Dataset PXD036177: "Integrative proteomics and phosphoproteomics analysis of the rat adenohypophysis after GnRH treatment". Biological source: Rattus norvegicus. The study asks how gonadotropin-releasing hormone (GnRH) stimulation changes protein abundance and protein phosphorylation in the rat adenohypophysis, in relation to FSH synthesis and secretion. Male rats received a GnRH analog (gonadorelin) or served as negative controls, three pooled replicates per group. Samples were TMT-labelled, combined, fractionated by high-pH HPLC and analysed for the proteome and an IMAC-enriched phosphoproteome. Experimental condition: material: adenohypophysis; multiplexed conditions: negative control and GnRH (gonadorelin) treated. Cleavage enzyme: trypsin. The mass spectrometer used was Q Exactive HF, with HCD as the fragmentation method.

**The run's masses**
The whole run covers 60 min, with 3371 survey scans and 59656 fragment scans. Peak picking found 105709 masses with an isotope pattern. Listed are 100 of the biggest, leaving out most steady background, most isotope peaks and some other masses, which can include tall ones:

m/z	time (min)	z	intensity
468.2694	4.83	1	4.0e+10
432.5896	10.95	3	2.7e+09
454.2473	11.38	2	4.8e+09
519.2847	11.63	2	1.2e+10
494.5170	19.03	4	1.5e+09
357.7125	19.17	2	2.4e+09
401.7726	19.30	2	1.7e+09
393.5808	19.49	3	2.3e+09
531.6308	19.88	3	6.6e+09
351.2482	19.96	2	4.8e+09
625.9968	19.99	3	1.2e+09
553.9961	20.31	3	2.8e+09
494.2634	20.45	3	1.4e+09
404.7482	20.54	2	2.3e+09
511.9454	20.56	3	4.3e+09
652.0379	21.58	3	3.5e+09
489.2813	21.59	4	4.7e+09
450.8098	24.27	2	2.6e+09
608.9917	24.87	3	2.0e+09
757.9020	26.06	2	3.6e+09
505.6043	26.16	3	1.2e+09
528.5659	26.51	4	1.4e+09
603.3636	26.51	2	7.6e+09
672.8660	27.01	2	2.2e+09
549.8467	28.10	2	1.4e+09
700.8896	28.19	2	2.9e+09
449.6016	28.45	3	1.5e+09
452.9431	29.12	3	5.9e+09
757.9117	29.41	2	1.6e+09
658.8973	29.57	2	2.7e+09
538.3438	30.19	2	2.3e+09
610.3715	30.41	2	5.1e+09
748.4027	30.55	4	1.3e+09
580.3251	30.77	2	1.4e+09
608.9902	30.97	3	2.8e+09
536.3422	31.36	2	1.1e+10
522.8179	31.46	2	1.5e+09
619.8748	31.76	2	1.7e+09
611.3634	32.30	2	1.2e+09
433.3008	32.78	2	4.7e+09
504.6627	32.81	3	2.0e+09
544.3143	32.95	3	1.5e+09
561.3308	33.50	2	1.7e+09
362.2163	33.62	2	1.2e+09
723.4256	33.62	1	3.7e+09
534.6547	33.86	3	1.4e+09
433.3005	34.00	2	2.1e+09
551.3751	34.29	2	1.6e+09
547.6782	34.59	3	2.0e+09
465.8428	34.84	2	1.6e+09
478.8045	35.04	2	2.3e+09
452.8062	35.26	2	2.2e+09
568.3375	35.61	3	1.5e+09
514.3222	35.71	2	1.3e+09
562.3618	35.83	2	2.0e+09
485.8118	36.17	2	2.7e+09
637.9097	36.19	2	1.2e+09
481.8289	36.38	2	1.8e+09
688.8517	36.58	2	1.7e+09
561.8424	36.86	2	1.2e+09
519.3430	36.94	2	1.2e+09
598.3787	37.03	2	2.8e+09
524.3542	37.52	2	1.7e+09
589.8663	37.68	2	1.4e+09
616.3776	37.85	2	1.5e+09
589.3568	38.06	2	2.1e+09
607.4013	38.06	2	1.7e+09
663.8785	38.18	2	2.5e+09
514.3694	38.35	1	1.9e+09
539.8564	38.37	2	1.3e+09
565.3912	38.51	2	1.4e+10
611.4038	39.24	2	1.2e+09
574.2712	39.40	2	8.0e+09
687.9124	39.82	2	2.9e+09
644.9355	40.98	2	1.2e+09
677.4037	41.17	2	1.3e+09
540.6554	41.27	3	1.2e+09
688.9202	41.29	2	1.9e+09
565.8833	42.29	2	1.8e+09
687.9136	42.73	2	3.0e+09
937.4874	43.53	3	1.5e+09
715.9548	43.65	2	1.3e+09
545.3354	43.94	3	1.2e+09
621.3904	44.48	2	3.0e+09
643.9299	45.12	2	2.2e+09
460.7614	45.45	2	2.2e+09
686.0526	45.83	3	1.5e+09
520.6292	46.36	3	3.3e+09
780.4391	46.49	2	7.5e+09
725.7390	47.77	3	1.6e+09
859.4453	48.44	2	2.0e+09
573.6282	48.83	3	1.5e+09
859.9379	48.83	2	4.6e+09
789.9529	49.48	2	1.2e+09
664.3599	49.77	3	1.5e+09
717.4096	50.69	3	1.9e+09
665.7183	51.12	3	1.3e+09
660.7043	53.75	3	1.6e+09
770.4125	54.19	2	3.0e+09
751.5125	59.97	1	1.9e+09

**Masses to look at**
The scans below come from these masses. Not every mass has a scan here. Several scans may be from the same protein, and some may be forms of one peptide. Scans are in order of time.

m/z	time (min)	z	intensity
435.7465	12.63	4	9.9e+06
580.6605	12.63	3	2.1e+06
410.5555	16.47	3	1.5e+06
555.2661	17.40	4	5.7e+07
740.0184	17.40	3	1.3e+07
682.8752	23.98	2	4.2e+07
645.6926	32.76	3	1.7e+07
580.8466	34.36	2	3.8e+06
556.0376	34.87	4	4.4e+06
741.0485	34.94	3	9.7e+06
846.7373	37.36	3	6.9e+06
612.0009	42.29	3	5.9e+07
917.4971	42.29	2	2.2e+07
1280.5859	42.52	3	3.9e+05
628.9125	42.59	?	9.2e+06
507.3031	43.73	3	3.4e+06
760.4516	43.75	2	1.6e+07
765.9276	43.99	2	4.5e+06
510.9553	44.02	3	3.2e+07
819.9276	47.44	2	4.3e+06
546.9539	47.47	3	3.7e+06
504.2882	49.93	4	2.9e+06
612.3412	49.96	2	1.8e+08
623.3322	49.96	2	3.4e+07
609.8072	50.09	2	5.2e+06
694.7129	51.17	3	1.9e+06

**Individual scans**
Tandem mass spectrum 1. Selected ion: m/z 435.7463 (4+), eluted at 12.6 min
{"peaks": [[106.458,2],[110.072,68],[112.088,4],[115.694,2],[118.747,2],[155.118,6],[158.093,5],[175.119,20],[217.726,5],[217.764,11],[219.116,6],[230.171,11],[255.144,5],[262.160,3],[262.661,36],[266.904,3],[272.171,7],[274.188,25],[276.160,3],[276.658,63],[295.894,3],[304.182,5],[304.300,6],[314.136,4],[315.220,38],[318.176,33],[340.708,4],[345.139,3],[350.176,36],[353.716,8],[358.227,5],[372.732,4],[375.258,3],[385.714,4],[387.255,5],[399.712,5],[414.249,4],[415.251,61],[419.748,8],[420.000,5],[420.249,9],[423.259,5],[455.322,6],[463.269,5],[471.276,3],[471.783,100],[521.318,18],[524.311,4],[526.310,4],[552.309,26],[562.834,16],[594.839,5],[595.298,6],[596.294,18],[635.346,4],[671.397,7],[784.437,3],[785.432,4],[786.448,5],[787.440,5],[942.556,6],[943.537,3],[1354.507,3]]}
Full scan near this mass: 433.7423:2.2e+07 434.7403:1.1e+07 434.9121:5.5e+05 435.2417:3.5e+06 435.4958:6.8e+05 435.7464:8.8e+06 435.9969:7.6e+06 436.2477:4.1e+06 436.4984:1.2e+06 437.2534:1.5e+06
Rank 1: [+229.1629]-GAGHM[+15.9949]VPTDK[+229.1629]PR
Estimated probability: 99%
Other candidates: n/a
Source protein: Carboxypeptidase (Ctsa, A6JXC2)
Annotation: 110.072 (imm. H), 112.088 (imm. R-NH3), 158.093 (y(1)-NH3+), 175.119 (y(1)+), 230.171 (whole tag), 255.144 (y(2)-NH3+), 272.171 (y(2)+), 276.658 (b(4)++), 314.136 (int(PTD)), 315.220 (y(3)++), 350.176 (b(5)++), 358.227 (b(2)+), 372.732 (y(4)++), 387.255 (a(3)+), 399.712 (b(6)++), 414.249 (y(5)-H2O++), 415.251 (b(3)+), 419.748 (parent-CH4SO++++), 420.000 (parent-CH4SO++++ isotope), 420.249 (parent-CH4SO++++ 2nd isotope), 423.259 (y(5)++), 455.322 (int(K[+229.1629]P)), 463.269 (y(6)-NH3++), 471.783 (y(6)++), 521.318 (y(7)++), 524.311 (a(4)+), 552.309 (b(4)+), 562.834 (y(8)-CH4SO++), 594.839 (y(8)++), 635.346 (b(5)-CH4SO+), 671.397 (int(PTDK[+229.1629])), 942.556 (y(6)+)

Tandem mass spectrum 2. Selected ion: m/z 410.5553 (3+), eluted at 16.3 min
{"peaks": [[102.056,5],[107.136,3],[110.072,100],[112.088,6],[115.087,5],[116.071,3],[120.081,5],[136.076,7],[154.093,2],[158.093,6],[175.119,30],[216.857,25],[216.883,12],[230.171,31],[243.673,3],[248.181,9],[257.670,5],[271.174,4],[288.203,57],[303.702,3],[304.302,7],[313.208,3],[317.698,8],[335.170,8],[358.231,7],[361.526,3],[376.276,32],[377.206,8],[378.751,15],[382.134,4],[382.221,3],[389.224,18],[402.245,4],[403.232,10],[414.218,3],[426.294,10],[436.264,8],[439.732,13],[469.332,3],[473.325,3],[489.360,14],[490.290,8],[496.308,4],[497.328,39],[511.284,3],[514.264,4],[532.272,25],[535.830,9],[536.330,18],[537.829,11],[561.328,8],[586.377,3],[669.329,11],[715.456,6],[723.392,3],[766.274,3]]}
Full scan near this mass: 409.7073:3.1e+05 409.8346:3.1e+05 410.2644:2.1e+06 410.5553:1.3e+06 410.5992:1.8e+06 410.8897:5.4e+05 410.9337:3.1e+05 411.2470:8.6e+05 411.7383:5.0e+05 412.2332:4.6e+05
Rank 1: [+229.1629]-M[+15.9949]LAHEDLR
Estimated probability: 99%
Other candidates: n/a
Source protein: ADP-ribosylation factor-like protein 5A (Arl5a, P51646)
Annotation: 102.056 (imm. E), 110.072 (imm. H), 112.088 (imm. R-NH3), 158.093 (y(1)-NH3+), 175.119 (y(1)+), 230.171 (whole tag), 271.174 (y(2)-NH3+), 288.203 (y(2)+), 335.170 (y(5)++), 377.206 (b(1)+), 382.134 (int(HED)), 389.224 (parent-CH4SO+++), 403.232 (y(3)+), 414.218 (b(5)++), 426.294 (b(2)-CH4SO+), 490.290 (b(2)+), 497.328 (b(3)-CH4SO+), 514.264 (y(4)-H2O+), 532.272 (y(4)+), 561.328 (b(3)+), 669.329 (y(5)+)

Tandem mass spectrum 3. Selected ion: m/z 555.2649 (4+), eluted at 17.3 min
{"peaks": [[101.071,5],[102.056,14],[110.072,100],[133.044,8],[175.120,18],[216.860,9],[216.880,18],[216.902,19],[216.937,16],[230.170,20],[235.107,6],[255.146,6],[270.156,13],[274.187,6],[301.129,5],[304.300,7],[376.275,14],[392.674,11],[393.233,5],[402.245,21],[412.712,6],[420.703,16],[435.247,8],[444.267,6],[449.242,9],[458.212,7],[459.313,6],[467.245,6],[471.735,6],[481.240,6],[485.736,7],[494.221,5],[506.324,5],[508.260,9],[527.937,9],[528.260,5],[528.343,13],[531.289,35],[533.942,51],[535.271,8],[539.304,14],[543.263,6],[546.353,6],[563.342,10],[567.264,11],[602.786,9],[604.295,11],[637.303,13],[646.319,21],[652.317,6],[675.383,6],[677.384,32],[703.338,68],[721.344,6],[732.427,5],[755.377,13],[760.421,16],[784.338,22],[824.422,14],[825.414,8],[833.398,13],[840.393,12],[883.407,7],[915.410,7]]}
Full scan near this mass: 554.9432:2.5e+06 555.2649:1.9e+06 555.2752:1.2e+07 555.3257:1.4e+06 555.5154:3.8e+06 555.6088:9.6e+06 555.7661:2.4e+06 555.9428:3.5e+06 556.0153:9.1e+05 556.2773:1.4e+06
Rank 1: [+229.1629]-VDC[+57.0215]TQHYAVC[+57.0215]SEHQVR
Estimated probability: 99%
Other candidates: n/a
Source protein: protein disulfide-isomerase (Txndc5, A0ABK0M279)
Annotation: 101.071 (imm. Q), 102.056 (imm. E), 110.072 (imm. H), 133.044 (imm. C(cam)), 175.120 (y(1)+), 230.170 (whole tag), 270.156 (y(4)++), 274.187 (y(2)+), 402.245 (y(3)+), 444.267 (b(2)+), 458.212 (y(7)++), 485.736 (b(6)++), 539.304 (y(4)+), 543.263 (y(9)++), 567.264 (b(7)++), 602.786 (b(8)++), 604.295 (b(3)+), 652.317 (b(9)++), 755.377 (y(6)+), 833.398 (b(5)+), 915.410 (y(7)+)

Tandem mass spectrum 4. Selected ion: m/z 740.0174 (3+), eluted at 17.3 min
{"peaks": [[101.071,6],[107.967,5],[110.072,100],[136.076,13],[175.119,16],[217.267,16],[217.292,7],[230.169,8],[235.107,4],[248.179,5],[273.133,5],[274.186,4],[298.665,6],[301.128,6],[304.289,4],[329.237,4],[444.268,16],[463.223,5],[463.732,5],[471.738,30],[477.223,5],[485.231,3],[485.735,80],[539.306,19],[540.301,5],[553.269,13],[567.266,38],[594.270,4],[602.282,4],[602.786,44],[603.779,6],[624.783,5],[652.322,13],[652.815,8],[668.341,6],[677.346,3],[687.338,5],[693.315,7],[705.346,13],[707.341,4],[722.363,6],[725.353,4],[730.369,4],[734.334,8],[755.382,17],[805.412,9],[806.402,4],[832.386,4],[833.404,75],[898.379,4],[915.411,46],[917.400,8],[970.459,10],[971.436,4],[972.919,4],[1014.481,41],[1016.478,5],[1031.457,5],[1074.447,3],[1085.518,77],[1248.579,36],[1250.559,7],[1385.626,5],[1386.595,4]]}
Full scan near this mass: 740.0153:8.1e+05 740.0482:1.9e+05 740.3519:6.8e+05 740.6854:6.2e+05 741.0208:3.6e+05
The same neutral mass as scan 3, at another charge and at about the same time. The peaks in common include that scan's b(7)++, b(8)++, b(9)++, y(1)+, y(2)+, y(4)+, y(6)+ and y(7)+.
Rank 1: [+229.1629]-VDC[+57.0215]TQHYAVC[+57.0215]SEHQVR
Estimated probability: 99%
Other candidates: n/a
Source protein: protein disulfide-isomerase (Txndc5, A0ABK0M279)
Annotation: 101.071 (imm. Q), 110.072 (imm. H), 136.076 (imm. Y), 175.119 (y(1)+), 230.169 (whole tag), 235.107 (int(YA)), 273.133 (int(HY-CO)), 274.186 (y(2)+), 301.128 (int(HY)), 329.237 (b(1)+), 444.268 (b(2)+), 477.223 (b(6)-NH3++), 485.735 (b(6)++), 539.306 (y(4)+), 567.266 (b(7)++), 594.270 (b(8)-NH3++), 602.786 (b(8)++), 652.322 (b(9)++), 668.341 (y(5)+), 677.346 (a(4)+), 687.338 (b(4)-H2O+), 693.315 (y(11)++), 705.346 (b(4)+), 734.334 (parent-NH3+++), 755.382 (y(6)+), 805.412 (a(5)+), 833.404 (b(5)+), 898.379 (y(7)-NH3+), 915.411 (y(7)+), 970.459 (b(6)+), 972.919 (b(14)++), 1014.481 (y(8)+), 1085.518 (y(9)+), 1248.579 (y(10)+), 1385.626 (y(11)+)

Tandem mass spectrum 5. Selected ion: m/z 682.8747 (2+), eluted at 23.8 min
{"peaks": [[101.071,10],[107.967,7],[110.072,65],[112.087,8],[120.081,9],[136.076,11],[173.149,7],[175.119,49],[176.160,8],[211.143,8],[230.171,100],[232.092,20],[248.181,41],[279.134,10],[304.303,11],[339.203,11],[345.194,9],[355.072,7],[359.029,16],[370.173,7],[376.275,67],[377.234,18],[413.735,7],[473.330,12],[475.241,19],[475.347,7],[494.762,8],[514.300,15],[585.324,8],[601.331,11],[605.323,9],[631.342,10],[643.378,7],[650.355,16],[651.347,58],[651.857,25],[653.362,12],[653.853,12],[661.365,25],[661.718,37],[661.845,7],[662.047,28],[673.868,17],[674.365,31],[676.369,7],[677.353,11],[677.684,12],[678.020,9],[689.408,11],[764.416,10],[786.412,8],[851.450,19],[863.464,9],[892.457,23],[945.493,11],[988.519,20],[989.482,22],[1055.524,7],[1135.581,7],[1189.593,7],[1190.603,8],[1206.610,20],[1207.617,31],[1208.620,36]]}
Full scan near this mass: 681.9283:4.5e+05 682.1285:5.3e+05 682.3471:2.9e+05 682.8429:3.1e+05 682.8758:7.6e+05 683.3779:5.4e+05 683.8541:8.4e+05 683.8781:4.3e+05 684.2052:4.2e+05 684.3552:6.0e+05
Rank 1: [+229.1629]-FHSLC[+57.0215]DK[+229.1629]
Estimated probability: 80%
Other candidates: n/a
Source protein: Thioredoxin (Txn, P11232), if the peptide is right
Annotation: 110.072 (imm. H), 120.081 (imm. F), 230.171 (whole tag), 376.275 (y(1)+), 377.234 (b(1)+), 494.762 (y(6)++), 514.300 (b(2)+), 601.331 (b(3)+), 673.868 (parent-H2O++), 674.365 (parent-NH3++), 764.416 (y(4)+), 851.450 (y(5)+), 988.519 (y(6)+), 989.482 (b(6)+)

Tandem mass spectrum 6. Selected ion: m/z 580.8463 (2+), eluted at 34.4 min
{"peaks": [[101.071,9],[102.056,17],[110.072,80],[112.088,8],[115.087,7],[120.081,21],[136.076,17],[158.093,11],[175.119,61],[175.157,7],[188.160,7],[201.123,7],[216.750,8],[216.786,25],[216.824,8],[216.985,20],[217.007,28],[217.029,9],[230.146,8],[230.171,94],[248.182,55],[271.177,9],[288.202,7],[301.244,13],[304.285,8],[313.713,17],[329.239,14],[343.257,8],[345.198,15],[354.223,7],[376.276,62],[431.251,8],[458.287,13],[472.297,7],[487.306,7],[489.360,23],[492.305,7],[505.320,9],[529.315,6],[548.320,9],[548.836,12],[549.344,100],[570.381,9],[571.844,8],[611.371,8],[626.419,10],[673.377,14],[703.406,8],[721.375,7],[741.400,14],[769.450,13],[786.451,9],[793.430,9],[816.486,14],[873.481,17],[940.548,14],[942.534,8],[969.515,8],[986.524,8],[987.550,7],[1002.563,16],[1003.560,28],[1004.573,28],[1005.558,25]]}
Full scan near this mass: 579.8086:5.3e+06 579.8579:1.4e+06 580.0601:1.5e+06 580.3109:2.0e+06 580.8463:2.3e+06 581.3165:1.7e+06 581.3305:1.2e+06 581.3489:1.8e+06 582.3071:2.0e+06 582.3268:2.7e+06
Rank 1: [+229.1629]-DIQSLSLR
Estimated probability: 99%
Other candidates: n/a
Source protein: Sorting nexin 25 (Snx25, A0A8I5ZS17)
Annotation: 101.071 (imm. Q), 112.088 (imm. R-NH3), 158.093 (y(1)-NH3+), 175.119 (y(1)+), 230.171 (whole tag), 271.177 (y(2)-NH3+), 288.202 (y(2)+), 345.198 (b(1)+), 458.287 (b(2)+), 571.844 (parent-H2O++), 673.377 (b(4)+), 703.406 (y(6)+), 786.451 (b(5)+), 816.486 (y(7)+), 873.481 (b(6)+)

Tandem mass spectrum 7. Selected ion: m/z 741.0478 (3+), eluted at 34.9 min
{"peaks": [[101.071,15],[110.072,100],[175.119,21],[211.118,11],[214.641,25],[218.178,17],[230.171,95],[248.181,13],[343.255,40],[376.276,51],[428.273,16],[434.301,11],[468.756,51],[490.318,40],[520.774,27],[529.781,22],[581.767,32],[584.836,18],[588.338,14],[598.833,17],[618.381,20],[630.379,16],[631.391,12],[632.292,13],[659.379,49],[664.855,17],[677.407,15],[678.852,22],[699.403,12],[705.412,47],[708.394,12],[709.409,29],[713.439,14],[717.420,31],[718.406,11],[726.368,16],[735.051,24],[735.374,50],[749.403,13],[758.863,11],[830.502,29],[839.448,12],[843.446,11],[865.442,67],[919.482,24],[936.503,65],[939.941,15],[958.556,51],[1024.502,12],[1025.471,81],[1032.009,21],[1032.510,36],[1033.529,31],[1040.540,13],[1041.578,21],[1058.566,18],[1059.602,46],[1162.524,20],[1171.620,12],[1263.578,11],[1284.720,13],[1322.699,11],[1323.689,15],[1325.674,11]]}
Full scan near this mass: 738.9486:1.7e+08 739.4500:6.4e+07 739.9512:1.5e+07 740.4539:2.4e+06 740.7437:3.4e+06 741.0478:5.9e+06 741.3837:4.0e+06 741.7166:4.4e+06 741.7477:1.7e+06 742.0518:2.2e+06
Rank 1: [+229.1629]-LWTSLQTHC[+57.0215]C[+57.0215]SQNK[+229.1629]
Estimated probability: 99%
Other candidates: n/a
Source protein: Carboxypeptidase (Ctsa, A6JXC2)
Annotation: 101.071 (imm. Q), 110.072 (imm. H), 230.171 (whole tag), 343.255 (b(1)+), 376.276 (y(1)+), 490.318 (y(2)+), 581.767 (y(7)++), 598.833 (b(8)++), 618.381 (y(3)+), 630.379 (b(3)+), 632.292 (y(8)++), 678.852 (b(9)++), 699.403 (b(4)-H2O+), 705.412 (y(4)+), 717.420 (b(4)+), 735.051 (parent-H2O+++), 735.374 (parent-NH3+++), 758.863 (b(10)++), 830.502 (b(5)+), 865.442 (y(5)+), 939.941 (y(13)++), 958.556 (b(6)+), 1025.471 (y(6)+), 1041.578 (b(7)-H2O+), 1059.602 (b(7)+), 1162.524 (y(7)+), 1263.578 (y(8)+)
Probably co-isolated: [+229.1629]-MVQAPSQSLLPPAQDRPR [z=3] - 175.119 (y(1)+), 428.273 (y(3)+), 588.338 (b(3)+), 659.379 (b(4)+), 839.448 (y(7)+), 936.503 (y(8)+), 1284.720 (b(10)+)

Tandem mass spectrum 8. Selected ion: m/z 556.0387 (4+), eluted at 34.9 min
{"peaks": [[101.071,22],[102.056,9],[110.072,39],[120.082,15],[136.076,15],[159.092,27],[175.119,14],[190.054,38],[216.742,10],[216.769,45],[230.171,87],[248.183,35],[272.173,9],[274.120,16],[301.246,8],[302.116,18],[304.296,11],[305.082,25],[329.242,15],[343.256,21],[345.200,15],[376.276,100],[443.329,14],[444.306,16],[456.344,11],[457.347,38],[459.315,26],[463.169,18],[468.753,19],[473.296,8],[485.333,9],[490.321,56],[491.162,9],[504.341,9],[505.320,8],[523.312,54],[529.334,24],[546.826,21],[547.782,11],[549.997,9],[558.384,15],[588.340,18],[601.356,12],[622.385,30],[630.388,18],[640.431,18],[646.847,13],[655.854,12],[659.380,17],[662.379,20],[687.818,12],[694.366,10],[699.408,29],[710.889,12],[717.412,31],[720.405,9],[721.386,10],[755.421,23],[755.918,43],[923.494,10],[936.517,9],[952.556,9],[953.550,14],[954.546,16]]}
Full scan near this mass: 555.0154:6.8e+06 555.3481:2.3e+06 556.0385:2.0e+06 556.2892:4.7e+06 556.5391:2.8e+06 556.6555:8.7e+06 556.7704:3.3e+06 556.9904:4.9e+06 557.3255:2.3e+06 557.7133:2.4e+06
The same neutral mass as scan 7, at another charge and at about the same time. Recurring here: that scan's b(1)+, b(3)+, b(4)+, y(1)+ and y(2)+.
Rank 1: [+229.1629]-LWTSLQTHC[+57.0215]C[+57.0215]SQNK[+229.1629]
Estimated probability: 90%
Other candidates: n/a
Source protein: Carboxypeptidase (Ctsa, A6JXC2)
Annotation: 101.071 (imm. Q), 110.072 (imm. H), 159.092 (imm. W), 230.171 (whole tag), 343.256 (b(1)+), 376.276 (y(1)+), 473.296 (y(2)-NH3+), 490.321 (y(2)+), 529.334 (b(2)+), 601.356 (y(3)-NH3+), 630.388 (b(3)+), 687.818 (y(9)-NH3++), 699.408 (b(4)-H2O+), 717.412 (b(4)+)

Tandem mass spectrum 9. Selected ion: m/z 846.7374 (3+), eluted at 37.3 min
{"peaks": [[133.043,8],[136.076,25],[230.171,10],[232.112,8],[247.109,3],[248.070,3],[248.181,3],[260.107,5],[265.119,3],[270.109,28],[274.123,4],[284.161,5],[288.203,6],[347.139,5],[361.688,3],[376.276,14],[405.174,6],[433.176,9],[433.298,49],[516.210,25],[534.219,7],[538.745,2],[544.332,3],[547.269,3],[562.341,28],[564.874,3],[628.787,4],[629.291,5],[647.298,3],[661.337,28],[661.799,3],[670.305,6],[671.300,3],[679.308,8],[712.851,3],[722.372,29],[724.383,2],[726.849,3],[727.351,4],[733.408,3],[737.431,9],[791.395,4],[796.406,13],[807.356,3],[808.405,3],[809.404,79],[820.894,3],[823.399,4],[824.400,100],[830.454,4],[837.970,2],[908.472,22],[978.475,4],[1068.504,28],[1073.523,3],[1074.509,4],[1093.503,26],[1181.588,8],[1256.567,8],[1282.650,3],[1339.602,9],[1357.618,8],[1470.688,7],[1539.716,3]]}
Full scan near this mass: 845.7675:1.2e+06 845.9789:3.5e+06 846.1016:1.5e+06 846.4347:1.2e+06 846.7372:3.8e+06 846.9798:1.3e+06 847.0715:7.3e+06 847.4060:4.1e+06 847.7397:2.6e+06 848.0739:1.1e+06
Rank 1: [+229.1629]-ESTNYPGDYTLC[+57.0215]VSC[+57.0215]EGK[+229.1629]
Estimated probability: 99%
Other candidates: n/a
Source protein: Tyrosine-protein kinase CSK (Csk, P32577)
Annotation: 133.043 (imm. C(cam)), 136.076 (imm. Y), 230.171 (whole tag), 232.112 (int(C[+57.0215]V-CO)), 247.109 (int(YT-H2O)), 248.070 (int(SC[+57.0215])), 260.107 (int(C[+57.0215]V)), 265.119 (int(YT)), 270.109 (int(PGD)), 274.123 (int(LC[+57.0215])), 347.139 (int(C[+57.0215]VS)), 361.688 (y(4)++), 376.276 (y(1)+), 433.176 (int(YPGD)), 433.298 (y(2)+), 534.219 (int(PGDYT)), 544.332 (y(3)-H2O+), 562.341 (y(3)+), 661.337 (b(4)+), 722.372 (y(4)+), 791.395 (y(5)-H2O+), 796.406 (a(5)+), 809.404 (y(5)+), 824.400 (b(5)+), 908.472 (y(6)+), 978.475 (b(7)+), 1068.504 (y(7)+), 1093.503 (b(8)+), 1181.588 (y(8)+), 1256.567 (b(9)+), 1339.602 (b(10)-H2O+), 1357.618 (b(10)+), 1470.688 (b(11)+)

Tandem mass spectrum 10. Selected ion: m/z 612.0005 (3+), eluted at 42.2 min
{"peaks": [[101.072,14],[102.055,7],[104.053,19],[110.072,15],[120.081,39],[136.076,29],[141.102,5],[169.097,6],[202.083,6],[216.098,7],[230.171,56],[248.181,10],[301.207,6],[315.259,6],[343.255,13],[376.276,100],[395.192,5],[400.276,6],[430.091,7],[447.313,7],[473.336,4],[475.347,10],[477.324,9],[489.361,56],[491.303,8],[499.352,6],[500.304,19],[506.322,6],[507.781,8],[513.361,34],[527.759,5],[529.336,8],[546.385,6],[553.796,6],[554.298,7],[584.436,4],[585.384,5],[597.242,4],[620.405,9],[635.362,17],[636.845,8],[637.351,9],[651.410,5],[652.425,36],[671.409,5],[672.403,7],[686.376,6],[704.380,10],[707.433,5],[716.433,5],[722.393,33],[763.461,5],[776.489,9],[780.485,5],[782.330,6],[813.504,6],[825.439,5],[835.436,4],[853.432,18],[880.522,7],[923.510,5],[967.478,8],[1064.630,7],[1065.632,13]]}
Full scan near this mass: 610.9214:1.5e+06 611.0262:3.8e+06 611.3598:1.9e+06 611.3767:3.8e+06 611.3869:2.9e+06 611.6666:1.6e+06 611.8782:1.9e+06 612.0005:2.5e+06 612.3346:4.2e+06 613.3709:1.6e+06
Rank 1: [+229.1629]-LYESMNSQYLK[+229.1629]
Estimated probability: 99%
Other candidates: n/a
Source protein: Carboxypeptidase (Ctsa, A6JXC2)
Annotation: 101.072 (imm. Q), 102.055 (imm. E), 104.053 (imm. M), 136.076 (imm. Y), 202.083 (int(NS)), 216.098 (int(SQ)), 230.171 (whole tag), 315.259 (a(1)+), 343.255 (b(1)+), 376.276 (y(1)+), 489.361 (y(2)+), 506.322 (b(2)+), 635.362 (b(3)+), 652.425 (y(3)+), 704.380 (b(4)-H2O+), 722.393 (b(4)+), 763.461 (y(4)-NH3+), 780.485 (y(4)+), 825.439 (a(5)+), 853.432 (b(5)+), 967.478 (b(6)+)

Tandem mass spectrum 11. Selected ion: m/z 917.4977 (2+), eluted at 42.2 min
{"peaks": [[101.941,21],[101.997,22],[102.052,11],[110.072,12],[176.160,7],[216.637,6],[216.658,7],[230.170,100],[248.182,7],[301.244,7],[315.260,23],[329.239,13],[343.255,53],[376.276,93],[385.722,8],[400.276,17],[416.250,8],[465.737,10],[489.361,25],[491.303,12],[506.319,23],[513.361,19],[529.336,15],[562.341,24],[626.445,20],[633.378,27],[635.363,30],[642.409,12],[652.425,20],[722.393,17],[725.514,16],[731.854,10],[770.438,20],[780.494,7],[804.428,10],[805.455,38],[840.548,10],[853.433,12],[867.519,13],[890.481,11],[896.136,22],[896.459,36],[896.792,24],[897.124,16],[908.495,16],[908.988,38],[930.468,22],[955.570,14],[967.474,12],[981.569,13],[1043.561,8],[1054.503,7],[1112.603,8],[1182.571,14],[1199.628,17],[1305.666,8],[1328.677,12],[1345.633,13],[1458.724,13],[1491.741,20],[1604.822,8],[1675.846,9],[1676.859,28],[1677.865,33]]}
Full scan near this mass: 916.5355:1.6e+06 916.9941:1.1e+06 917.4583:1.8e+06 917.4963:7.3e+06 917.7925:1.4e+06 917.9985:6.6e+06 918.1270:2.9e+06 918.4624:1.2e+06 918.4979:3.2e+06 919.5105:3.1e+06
The same neutral mass as scan 10, at another charge and at about the same time. Recurring here: scan 10's b(3)+, b(4)+, b(5)+, b(6)+, y(1)+, y(2)+, y(3)+ and y(4)+.
Rank 1: [+229.1629]-LYESMNSQYLK[+229.1629]
Estimated probability: 99%
Other candidates: n/a
Source protein: Carboxypeptidase (Ctsa, A6JXC2)
Annotation: 230.170 (whole tag), 315.260 (a(1)+), 343.255 (b(1)+), 376.276 (y(1)+), 489.361 (y(2)+), 506.319 (b(2)+), 635.363 (b(3)+), 652.425 (y(3)+), 722.393 (b(4)+), 780.494 (y(4)+), 853.433 (b(5)+), 867.519 (y(5)+), 908.495 (parent-H2O++), 908.988 (parent-NH3++), 967.474 (b(6)+), 981.569 (y(6)+), 1054.503 (b(7)+), 1112.603 (y(7)+), 1182.571 (b(8)+), 1199.628 (y(8)+), 1328.677 (y(9)+), 1345.633 (b(9)+), 1458.724 (b(10)+), 1491.741 (y(10)+)
Probably co-isolated: [+229.1629]-VAILVDDM[+15.9949]ADTC[+57.0215]GTIC[+57.0215]HAADK[+229.1629] [z=3] - 400.276 (b(2)+), 491.303 (y(2)+), 513.361 (b(3)+), 562.341 (y(3)+), 626.445 (b(4)+), 633.378 (y(4)+), 725.514 (b(5)+), 770.438 (y(5)+), 930.468 (y(6)+), 955.570 (b(7)+), 1043.561 (y(7)+)

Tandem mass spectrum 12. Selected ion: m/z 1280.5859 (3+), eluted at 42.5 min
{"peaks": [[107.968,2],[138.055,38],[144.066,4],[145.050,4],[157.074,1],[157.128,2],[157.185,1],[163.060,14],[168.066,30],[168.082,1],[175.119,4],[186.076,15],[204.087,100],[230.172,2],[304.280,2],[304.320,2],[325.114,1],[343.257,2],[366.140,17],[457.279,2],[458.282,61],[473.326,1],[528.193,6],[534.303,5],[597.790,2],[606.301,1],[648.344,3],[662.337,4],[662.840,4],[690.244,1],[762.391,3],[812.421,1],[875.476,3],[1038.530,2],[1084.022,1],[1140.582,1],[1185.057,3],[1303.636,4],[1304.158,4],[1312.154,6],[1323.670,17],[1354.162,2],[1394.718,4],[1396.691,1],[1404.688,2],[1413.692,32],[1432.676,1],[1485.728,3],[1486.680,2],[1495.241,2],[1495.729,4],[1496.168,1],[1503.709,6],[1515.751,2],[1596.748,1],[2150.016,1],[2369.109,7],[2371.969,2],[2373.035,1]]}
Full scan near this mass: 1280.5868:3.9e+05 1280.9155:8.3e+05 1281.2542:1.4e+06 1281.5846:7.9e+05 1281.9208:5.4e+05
Rank 1: [+229.1629]-LDPPC[+57.0215]TN[+1216.4229]TTAPSTYLNNPYVR
Estimated probability: 90%
Other candidates: n/a
Source protein: Carboxypeptidase (Ctsa, A6JXC2)
Annotation: 138.055 (oxonium HexNAc fragment), 144.066 (oxonium HexNAc fragment), 168.066 (oxonium HexNAc-2H2O), 175.119 (y(1)+), 186.076 (oxonium HexNAc-H2O), 204.087 (oxonium HexNAc), 230.172 (whole tag), 343.257 (b(1)+), 366.140 (oxonium HexHexNAc), 458.282 (b(2)+), 528.193 (oxonium Hex2HexNAc), 534.303 (y(4)+), 648.344 (y(5)+), 662.337 (y(11)++), 662.840 (y(11)++ isotope), 762.391 (y(6)+), 812.421 (b(5)+), 875.476 (y(7)+), 1038.530 (y(8)+), 1312.154 (Y0++), 1323.670 (y(11)+), 1394.718 (y(12)+), 1413.692 (Y1++)

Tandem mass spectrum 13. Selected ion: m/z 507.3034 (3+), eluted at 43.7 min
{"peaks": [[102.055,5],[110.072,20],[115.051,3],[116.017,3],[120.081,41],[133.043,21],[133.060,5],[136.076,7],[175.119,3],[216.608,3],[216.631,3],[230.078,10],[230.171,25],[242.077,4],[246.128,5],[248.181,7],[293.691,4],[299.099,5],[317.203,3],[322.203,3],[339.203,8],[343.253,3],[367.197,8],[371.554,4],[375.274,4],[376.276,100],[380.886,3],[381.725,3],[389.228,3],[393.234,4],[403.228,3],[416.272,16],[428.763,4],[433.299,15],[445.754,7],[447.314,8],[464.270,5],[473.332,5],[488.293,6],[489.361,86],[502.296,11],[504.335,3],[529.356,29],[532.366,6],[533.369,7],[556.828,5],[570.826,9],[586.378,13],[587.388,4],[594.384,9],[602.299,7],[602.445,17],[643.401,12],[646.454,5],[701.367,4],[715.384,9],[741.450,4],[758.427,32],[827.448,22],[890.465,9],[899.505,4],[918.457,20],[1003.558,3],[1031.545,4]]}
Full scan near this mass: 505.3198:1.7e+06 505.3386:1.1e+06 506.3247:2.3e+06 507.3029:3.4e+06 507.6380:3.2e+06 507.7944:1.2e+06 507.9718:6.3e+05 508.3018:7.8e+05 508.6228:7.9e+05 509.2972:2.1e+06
Rank 1: [+229.1629]-SVLGGDC[+57.0215]LLK[+229.1629]
Estimated probability: 99%
Other candidates: n/a
Source protein: Tyrosine-protein kinase CSK (Csk, P32577)
Annotation: 115.051 (int(GG)), 133.043 (imm. C(cam)), 230.078 (int(GGD)), 230.171 (whole tag), 317.203 (b(1)+), 376.276 (y(1)+), 416.272 (b(2)+), 489.361 (y(2)+), 529.356 (b(3)+), 586.378 (b(4)+), 602.445 (y(3)+), 643.401 (b(5)+), 758.427 (b(6)+), 890.465 (a(7)+), 918.457 (b(7)+), 1031.545 (b(8)+)

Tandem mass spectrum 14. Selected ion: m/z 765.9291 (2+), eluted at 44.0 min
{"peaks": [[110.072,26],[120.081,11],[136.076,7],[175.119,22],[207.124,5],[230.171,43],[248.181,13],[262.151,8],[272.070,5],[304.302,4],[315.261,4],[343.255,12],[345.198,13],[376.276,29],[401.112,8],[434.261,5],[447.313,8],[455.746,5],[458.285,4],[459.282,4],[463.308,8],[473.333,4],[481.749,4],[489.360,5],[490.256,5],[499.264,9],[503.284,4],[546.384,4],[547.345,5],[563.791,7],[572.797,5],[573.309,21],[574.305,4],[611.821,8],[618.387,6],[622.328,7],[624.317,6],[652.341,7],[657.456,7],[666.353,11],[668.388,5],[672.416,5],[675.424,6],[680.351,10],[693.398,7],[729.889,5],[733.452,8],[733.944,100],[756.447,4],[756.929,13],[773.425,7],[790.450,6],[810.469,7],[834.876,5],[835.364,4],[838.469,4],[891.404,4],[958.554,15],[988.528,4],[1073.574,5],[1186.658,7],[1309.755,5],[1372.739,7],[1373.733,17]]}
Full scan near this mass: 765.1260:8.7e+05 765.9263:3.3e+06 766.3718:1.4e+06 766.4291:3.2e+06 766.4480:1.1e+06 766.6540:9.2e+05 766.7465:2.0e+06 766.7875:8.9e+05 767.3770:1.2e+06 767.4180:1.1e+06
Rank 1: [+229.1629]-DLDSLHSFVLR
Estimated probability: 99%
Other candidates: n/a
Source protein: protein disulfide-isomerase (Txndc5, A0ABK0M279)
Annotation: 110.072 (imm. H), 120.081 (imm. F), 175.119 (y(1)+), 230.171 (whole tag), 345.198 (b(1)+), 455.746 (b(6)++), 458.285 (b(2)+), 490.256 (b(7)-H2O++), 499.264 (b(7)++), 563.791 (b(8)-H2O++), 572.797 (b(8)++), 573.309 (b(3)+), 622.328 (b(9)++), 756.929 (parent-H2O++), 773.425 (b(5)+), 958.554 (y(8)+), 1073.574 (y(9)+), 1186.658 (y(10)+)

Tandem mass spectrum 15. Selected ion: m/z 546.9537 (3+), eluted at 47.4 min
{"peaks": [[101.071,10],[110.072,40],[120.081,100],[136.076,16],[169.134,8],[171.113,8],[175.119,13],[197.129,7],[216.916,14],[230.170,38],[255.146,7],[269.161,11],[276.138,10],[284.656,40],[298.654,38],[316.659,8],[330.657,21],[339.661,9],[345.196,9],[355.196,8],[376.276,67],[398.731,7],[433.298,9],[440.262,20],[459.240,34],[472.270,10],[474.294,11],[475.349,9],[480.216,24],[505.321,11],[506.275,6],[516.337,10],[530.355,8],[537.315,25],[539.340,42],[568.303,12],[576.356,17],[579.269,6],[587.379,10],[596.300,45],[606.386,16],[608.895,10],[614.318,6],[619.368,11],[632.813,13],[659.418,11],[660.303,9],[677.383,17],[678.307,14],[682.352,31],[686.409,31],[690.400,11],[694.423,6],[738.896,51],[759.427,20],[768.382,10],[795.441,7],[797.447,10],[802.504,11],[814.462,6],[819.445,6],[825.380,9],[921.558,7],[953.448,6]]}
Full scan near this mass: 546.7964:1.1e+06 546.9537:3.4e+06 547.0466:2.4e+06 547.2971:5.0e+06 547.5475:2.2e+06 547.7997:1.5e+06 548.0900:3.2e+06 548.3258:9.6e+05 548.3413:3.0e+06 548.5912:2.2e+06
Rank 1: [+229.1629]-CM[+15.9949]PTFQFYK[+229.1629]
Estimated probability: 99%
Other candidates: n/a
Source protein: Thioredoxin (Txn, P11232)
Annotation: 101.071 (imm. Q), 120.081 (imm. F), 136.076 (imm. Y), 230.170 (whole tag), 376.276 (y(1)+), 480.216 (b(2)+), 539.340 (y(2)+), 614.318 (b(4)-CH4SO+), 660.303 (b(4)-H2O+), 678.307 (b(4)+), 686.409 (y(3)+), 797.447 (y(4)-NH3+), 814.462 (y(4)+), 825.380 (b(5)+), 953.448 (b(6)+)

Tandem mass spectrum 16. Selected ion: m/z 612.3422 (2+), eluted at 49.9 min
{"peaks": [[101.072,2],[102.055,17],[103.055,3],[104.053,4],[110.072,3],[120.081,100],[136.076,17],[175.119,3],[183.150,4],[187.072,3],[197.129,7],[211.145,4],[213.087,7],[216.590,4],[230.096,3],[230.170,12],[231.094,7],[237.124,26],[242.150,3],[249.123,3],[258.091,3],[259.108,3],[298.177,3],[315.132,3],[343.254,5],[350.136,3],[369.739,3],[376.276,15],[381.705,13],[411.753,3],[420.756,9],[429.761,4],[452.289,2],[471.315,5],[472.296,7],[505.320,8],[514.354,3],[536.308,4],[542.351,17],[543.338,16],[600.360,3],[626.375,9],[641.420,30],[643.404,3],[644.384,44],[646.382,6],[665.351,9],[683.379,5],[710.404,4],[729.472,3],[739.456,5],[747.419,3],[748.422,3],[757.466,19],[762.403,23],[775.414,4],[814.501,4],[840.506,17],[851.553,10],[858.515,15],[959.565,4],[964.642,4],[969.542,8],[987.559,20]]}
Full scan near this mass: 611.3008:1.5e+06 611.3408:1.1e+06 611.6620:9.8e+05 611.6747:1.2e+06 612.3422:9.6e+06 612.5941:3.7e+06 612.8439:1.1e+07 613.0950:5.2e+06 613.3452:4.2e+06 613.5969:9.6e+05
Rank 1: [+229.1629]-LEATITEFA
Estimated probability: 99%
Other candidates: n/a
Source protein: Thioredoxin (Txn, P11232)
Annotation: 102.055 (imm. E), 120.081 (imm. F), 230.170 (whole tag), 237.124 (y(2)+), 343.254 (b(1)+), 472.296 (b(2)+), 543.338 (b(3)+), 626.375 (b(4)-H2O+), 644.384 (b(4)+), 729.472 (a(5)+), 739.456 (b(5)-H2O+), 757.466 (b(5)+), 840.506 (b(6)-H2O+), 858.515 (b(6)+), 959.565 (a(7)+), 969.542 (b(7)-H2O+), 987.559 (b(7)+)
Probably co-isolated: [+229.1629]-AIGAVPLIQGEYMIPC[+57.0215]EK[+229.1629] [z=4] - 376.276 (y(1)+), 471.315 (b(3)+), 505.320 (y(2)+), 542.351 (b(4)+), 641.420 (b(5)+), 665.351 (y(3)+), 762.403 (y(4)+), 851.553 (b(7)+), 964.642 (b(8)+)

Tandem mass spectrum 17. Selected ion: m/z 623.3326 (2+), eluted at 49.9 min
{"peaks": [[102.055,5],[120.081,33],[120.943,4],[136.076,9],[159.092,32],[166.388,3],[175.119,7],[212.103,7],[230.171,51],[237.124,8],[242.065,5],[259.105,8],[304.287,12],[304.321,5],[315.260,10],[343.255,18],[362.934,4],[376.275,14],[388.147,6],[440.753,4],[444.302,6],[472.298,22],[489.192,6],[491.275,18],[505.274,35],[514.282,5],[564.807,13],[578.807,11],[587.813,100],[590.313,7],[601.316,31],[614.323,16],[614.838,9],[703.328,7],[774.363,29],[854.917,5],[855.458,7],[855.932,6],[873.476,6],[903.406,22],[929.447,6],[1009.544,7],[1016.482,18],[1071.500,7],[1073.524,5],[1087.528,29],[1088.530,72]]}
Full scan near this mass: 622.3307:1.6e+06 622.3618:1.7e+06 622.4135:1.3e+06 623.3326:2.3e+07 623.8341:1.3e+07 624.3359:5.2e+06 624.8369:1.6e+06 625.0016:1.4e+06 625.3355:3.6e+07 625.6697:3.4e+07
Compared with scan 16, this peptide measures about 21.98 Da heavier. The peaks in common include scan 16's b(1)+, b(2)+ and y(2)+. Shifted by that mass: scan 16's b(7)+ to 1009.544.
Rank 1: [+229.1629]-LEATITEFA and a sodium ion in place of a proton (+21.982 Da), position not fixed by the fragments
Estimated probability: 90%
Other candidates: n/a
Source protein: Thioredoxin (Txn, P11232)
Annotation: 102.055 (imm. E), 120.081 (imm. F), 230.171 (whole tag), 237.124 (y(2)+), 315.260 (a(1)+), 343.255 (b(1)+), 388.147 (y(3)+), 444.302 (a(2)+), 472.298 (b(2)+), 489.192 (y(4)+), 614.323 (parent-H2O++), 703.328 (y(6)+), 774.363 (y(7)+), 903.406 (y(8)+), 1009.544 (b(7)+)

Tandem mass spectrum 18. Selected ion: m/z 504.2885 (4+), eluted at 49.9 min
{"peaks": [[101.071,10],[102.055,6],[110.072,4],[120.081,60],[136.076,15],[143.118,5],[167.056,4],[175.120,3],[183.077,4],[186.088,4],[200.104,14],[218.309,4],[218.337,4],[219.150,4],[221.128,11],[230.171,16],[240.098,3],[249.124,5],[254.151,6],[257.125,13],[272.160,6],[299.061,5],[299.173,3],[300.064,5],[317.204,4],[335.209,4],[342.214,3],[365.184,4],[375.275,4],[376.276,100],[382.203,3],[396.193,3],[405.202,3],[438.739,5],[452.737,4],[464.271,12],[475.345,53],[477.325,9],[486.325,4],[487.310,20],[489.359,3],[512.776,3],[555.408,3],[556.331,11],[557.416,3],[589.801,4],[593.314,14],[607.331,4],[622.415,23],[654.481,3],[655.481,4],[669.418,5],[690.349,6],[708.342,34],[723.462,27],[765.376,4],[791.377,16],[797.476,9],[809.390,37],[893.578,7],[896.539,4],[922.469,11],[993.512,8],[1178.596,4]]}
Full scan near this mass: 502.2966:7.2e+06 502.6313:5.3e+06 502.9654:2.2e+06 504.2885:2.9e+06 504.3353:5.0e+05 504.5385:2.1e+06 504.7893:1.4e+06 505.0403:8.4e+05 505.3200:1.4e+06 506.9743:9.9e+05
Rank 1: [+229.1629]-SFEDTIAQGITFVK[+229.1629]
Estimated probability: 99%
Other candidates: n/a
Source protein: protein disulfide-isomerase (Txndc5, A0ABK0M279)
Annotation: 101.071 (imm. Q), 102.055 (imm. E), 120.081 (imm. F), 186.088 (int(QG)), 200.104 (int(AQ)), 221.128 (int(TF-CO)), 230.171 (whole tag), 249.124 (int(TF)), 254.151 (int(GIT-H2O)), 257.125 (int(AQG)), 272.160 (int(GIT)), 299.173 (int(QGI)), 317.204 (b(1)+), 376.276 (y(1)+), 464.271 (b(2)+), 475.345 (y(2)+), 593.314 (b(3)+), 622.415 (y(3)+), 708.342 (b(4)+), 723.462 (y(4)+), 791.377 (b(5)-H2O+), 809.390 (b(5)+), 922.469 (b(6)+), 993.512 (b(7)+), 1178.596 (b(9)+)

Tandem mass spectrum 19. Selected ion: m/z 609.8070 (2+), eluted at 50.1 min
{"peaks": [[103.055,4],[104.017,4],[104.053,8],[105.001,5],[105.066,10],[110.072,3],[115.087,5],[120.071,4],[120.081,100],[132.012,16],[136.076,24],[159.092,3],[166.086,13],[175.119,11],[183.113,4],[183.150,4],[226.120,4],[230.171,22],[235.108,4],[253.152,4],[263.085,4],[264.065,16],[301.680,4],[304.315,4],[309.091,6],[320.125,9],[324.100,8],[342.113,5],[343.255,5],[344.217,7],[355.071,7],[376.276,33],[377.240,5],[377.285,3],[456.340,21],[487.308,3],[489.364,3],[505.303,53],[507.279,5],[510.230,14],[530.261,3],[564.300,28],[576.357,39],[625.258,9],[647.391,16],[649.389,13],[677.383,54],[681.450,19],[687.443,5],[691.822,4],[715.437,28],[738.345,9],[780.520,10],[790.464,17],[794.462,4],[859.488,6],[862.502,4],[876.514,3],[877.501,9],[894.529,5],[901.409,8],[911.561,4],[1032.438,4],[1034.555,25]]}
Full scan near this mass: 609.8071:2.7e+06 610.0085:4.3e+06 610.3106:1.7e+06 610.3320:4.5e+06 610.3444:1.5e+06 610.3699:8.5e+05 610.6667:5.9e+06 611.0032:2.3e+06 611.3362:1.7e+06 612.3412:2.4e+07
Rank 1: unassigned

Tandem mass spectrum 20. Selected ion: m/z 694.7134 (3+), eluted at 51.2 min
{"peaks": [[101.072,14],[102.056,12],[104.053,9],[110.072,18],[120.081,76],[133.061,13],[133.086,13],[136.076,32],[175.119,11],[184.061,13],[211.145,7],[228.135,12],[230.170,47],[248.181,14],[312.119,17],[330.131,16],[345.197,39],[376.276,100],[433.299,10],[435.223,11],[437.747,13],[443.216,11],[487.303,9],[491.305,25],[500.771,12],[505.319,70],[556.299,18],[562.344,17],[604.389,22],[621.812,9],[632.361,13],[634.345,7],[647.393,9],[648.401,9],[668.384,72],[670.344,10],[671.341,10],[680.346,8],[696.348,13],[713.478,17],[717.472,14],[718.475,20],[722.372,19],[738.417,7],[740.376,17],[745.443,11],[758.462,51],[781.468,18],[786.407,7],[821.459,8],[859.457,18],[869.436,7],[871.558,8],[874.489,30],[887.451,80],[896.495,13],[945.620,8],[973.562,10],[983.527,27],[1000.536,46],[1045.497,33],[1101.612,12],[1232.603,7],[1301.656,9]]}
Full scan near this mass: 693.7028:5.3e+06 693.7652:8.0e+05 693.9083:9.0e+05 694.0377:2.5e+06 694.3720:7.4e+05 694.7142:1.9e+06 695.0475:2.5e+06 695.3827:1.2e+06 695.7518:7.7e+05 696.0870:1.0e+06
Rank 1: [+229.1629]-YYPSFLVSDLYEK[+229.1629]
Estimated probability: 99%
Other candidates: n/a
Source protein: Sorting nexin 25 (Snx25, A0A8I5ZS17)
Annotation: 102.056 (imm. E), 120.081 (imm. F), 136.076 (imm. Y), 230.170 (whole tag), 376.276 (y(1)+), 505.319 (y(2)+), 556.299 (b(2)+), 668.384 (y(3)+), 722.372 (b(4)-H2O+), 740.376 (b(4)+), 781.468 (y(4)+), 859.457 (a(5)+), 869.436 (b(5)-H2O+), 887.451 (b(5)+), 896.495 (y(5)+), 983.527 (y(6)+), 1000.536 (b(6)+), 1301.656 (b(9)+)

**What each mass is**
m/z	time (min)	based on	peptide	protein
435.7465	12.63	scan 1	[+229.1629]-GAGHM[+15.9949]VPTDK[+229.1629]PR	Ctsa
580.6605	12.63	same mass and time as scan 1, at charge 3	[+229.1629]-GAGHM[+15.9949]VPTDK[+229.1629]PR	Ctsa
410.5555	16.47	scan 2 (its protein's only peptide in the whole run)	[+229.1629]-M[+15.9949]LAHEDLR	Arl5a (rests on one peptide)
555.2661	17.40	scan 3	[+229.1629]-VDC[+57.0215]TQHYAVC[+57.0215]SEHQVR	Txndc5
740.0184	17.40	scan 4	[+229.1629]-VDC[+57.0215]TQHYAVC[+57.0215]SEHQVR	Txndc5
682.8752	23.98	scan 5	[+229.1629]-FHSLC[+57.0215]DK[+229.1629] (uncertain)	Txn, if the peptide is right
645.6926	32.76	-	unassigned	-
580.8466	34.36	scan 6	[+229.1629]-DIQSLSLR	Snx25
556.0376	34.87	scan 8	[+229.1629]-LWTSLQTHC[+57.0215]C[+57.0215]SQNK[+229.1629]	Ctsa
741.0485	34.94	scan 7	[+229.1629]-LWTSLQTHC[+57.0215]C[+57.0215]SQNK[+229.1629]	Ctsa
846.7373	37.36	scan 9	[+229.1629]-ESTNYPGDYTLC[+57.0215]VSC[+57.0215]EGK[+229.1629]	Csk
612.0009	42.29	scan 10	[+229.1629]-LYESMNSQYLK[+229.1629]	Ctsa
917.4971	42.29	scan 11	[+229.1629]-LYESMNSQYLK[+229.1629]	Ctsa
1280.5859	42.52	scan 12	[+229.1629]-LDPPC[+57.0215]TN[+1216.4229]TTAPSTYLNNPYVR	Ctsa
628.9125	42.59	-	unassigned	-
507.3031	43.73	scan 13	[+229.1629]-SVLGGDC[+57.0215]LLK[+229.1629]	Csk
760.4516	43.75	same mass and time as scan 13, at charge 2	[+229.1629]-SVLGGDC[+57.0215]LLK[+229.1629]	Csk
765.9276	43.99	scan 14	[+229.1629]-DLDSLHSFVLR	Txndc5
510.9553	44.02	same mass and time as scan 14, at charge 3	[+229.1629]-DLDSLHSFVLR	Txndc5
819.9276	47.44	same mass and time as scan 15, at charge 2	[+229.1629]-CM[+15.9949]PTFQFYK[+229.1629]	Txn
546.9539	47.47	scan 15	[+229.1629]-CM[+15.9949]PTFQFYK[+229.1629]	Txn
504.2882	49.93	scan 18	[+229.1629]-SFEDTIAQGITFVK[+229.1629]	Txndc5
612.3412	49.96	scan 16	[+229.1629]-LEATITEFA	Txn
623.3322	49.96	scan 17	[+229.1629]-LEATITEFA, carrying a sodium ion in place of a proton (+21.982 Da) at an undetermined site	Txn
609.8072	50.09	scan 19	unassigned	-
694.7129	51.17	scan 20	[+229.1629]-YYPSFLVSDLYEK[+229.1629]	Snx25

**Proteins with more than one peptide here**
- Scans 1, 7, 8, 10, 11 and 12: 4 peptides of Carboxypeptidase (Ctsa, A6JXC2). These scans cover residues 245-258, 340-360, 386-396 and 467-478 of its 493 residues.
- Scans 3, 4, 14 and 18: 3 peptides of protein disulfide-isomerase (Txndc5, A0ABK0M279). These scans cover residues 246-261, 331-344 and 416-426 of its 432 residues.
- Scans 6 and 20: 2 peptides of Sorting nexin 25 (Snx25, A0A8I5ZS17). These scans cover residues 266-273 and 533-545 of its 986 residues.
- Scans 9 and 13: 2 peptides of Tyrosine-protein kinase CSK (Csk, P32577). These scans cover residues 108-125 and 284-293 of its 450 residues.
- Scans 15, 16 and 17: 2 peptides of Thioredoxin (Txn, P11232). These scans cover residues 73-81 and 97-105 of its 105 residues. Scan 5 may belong here too.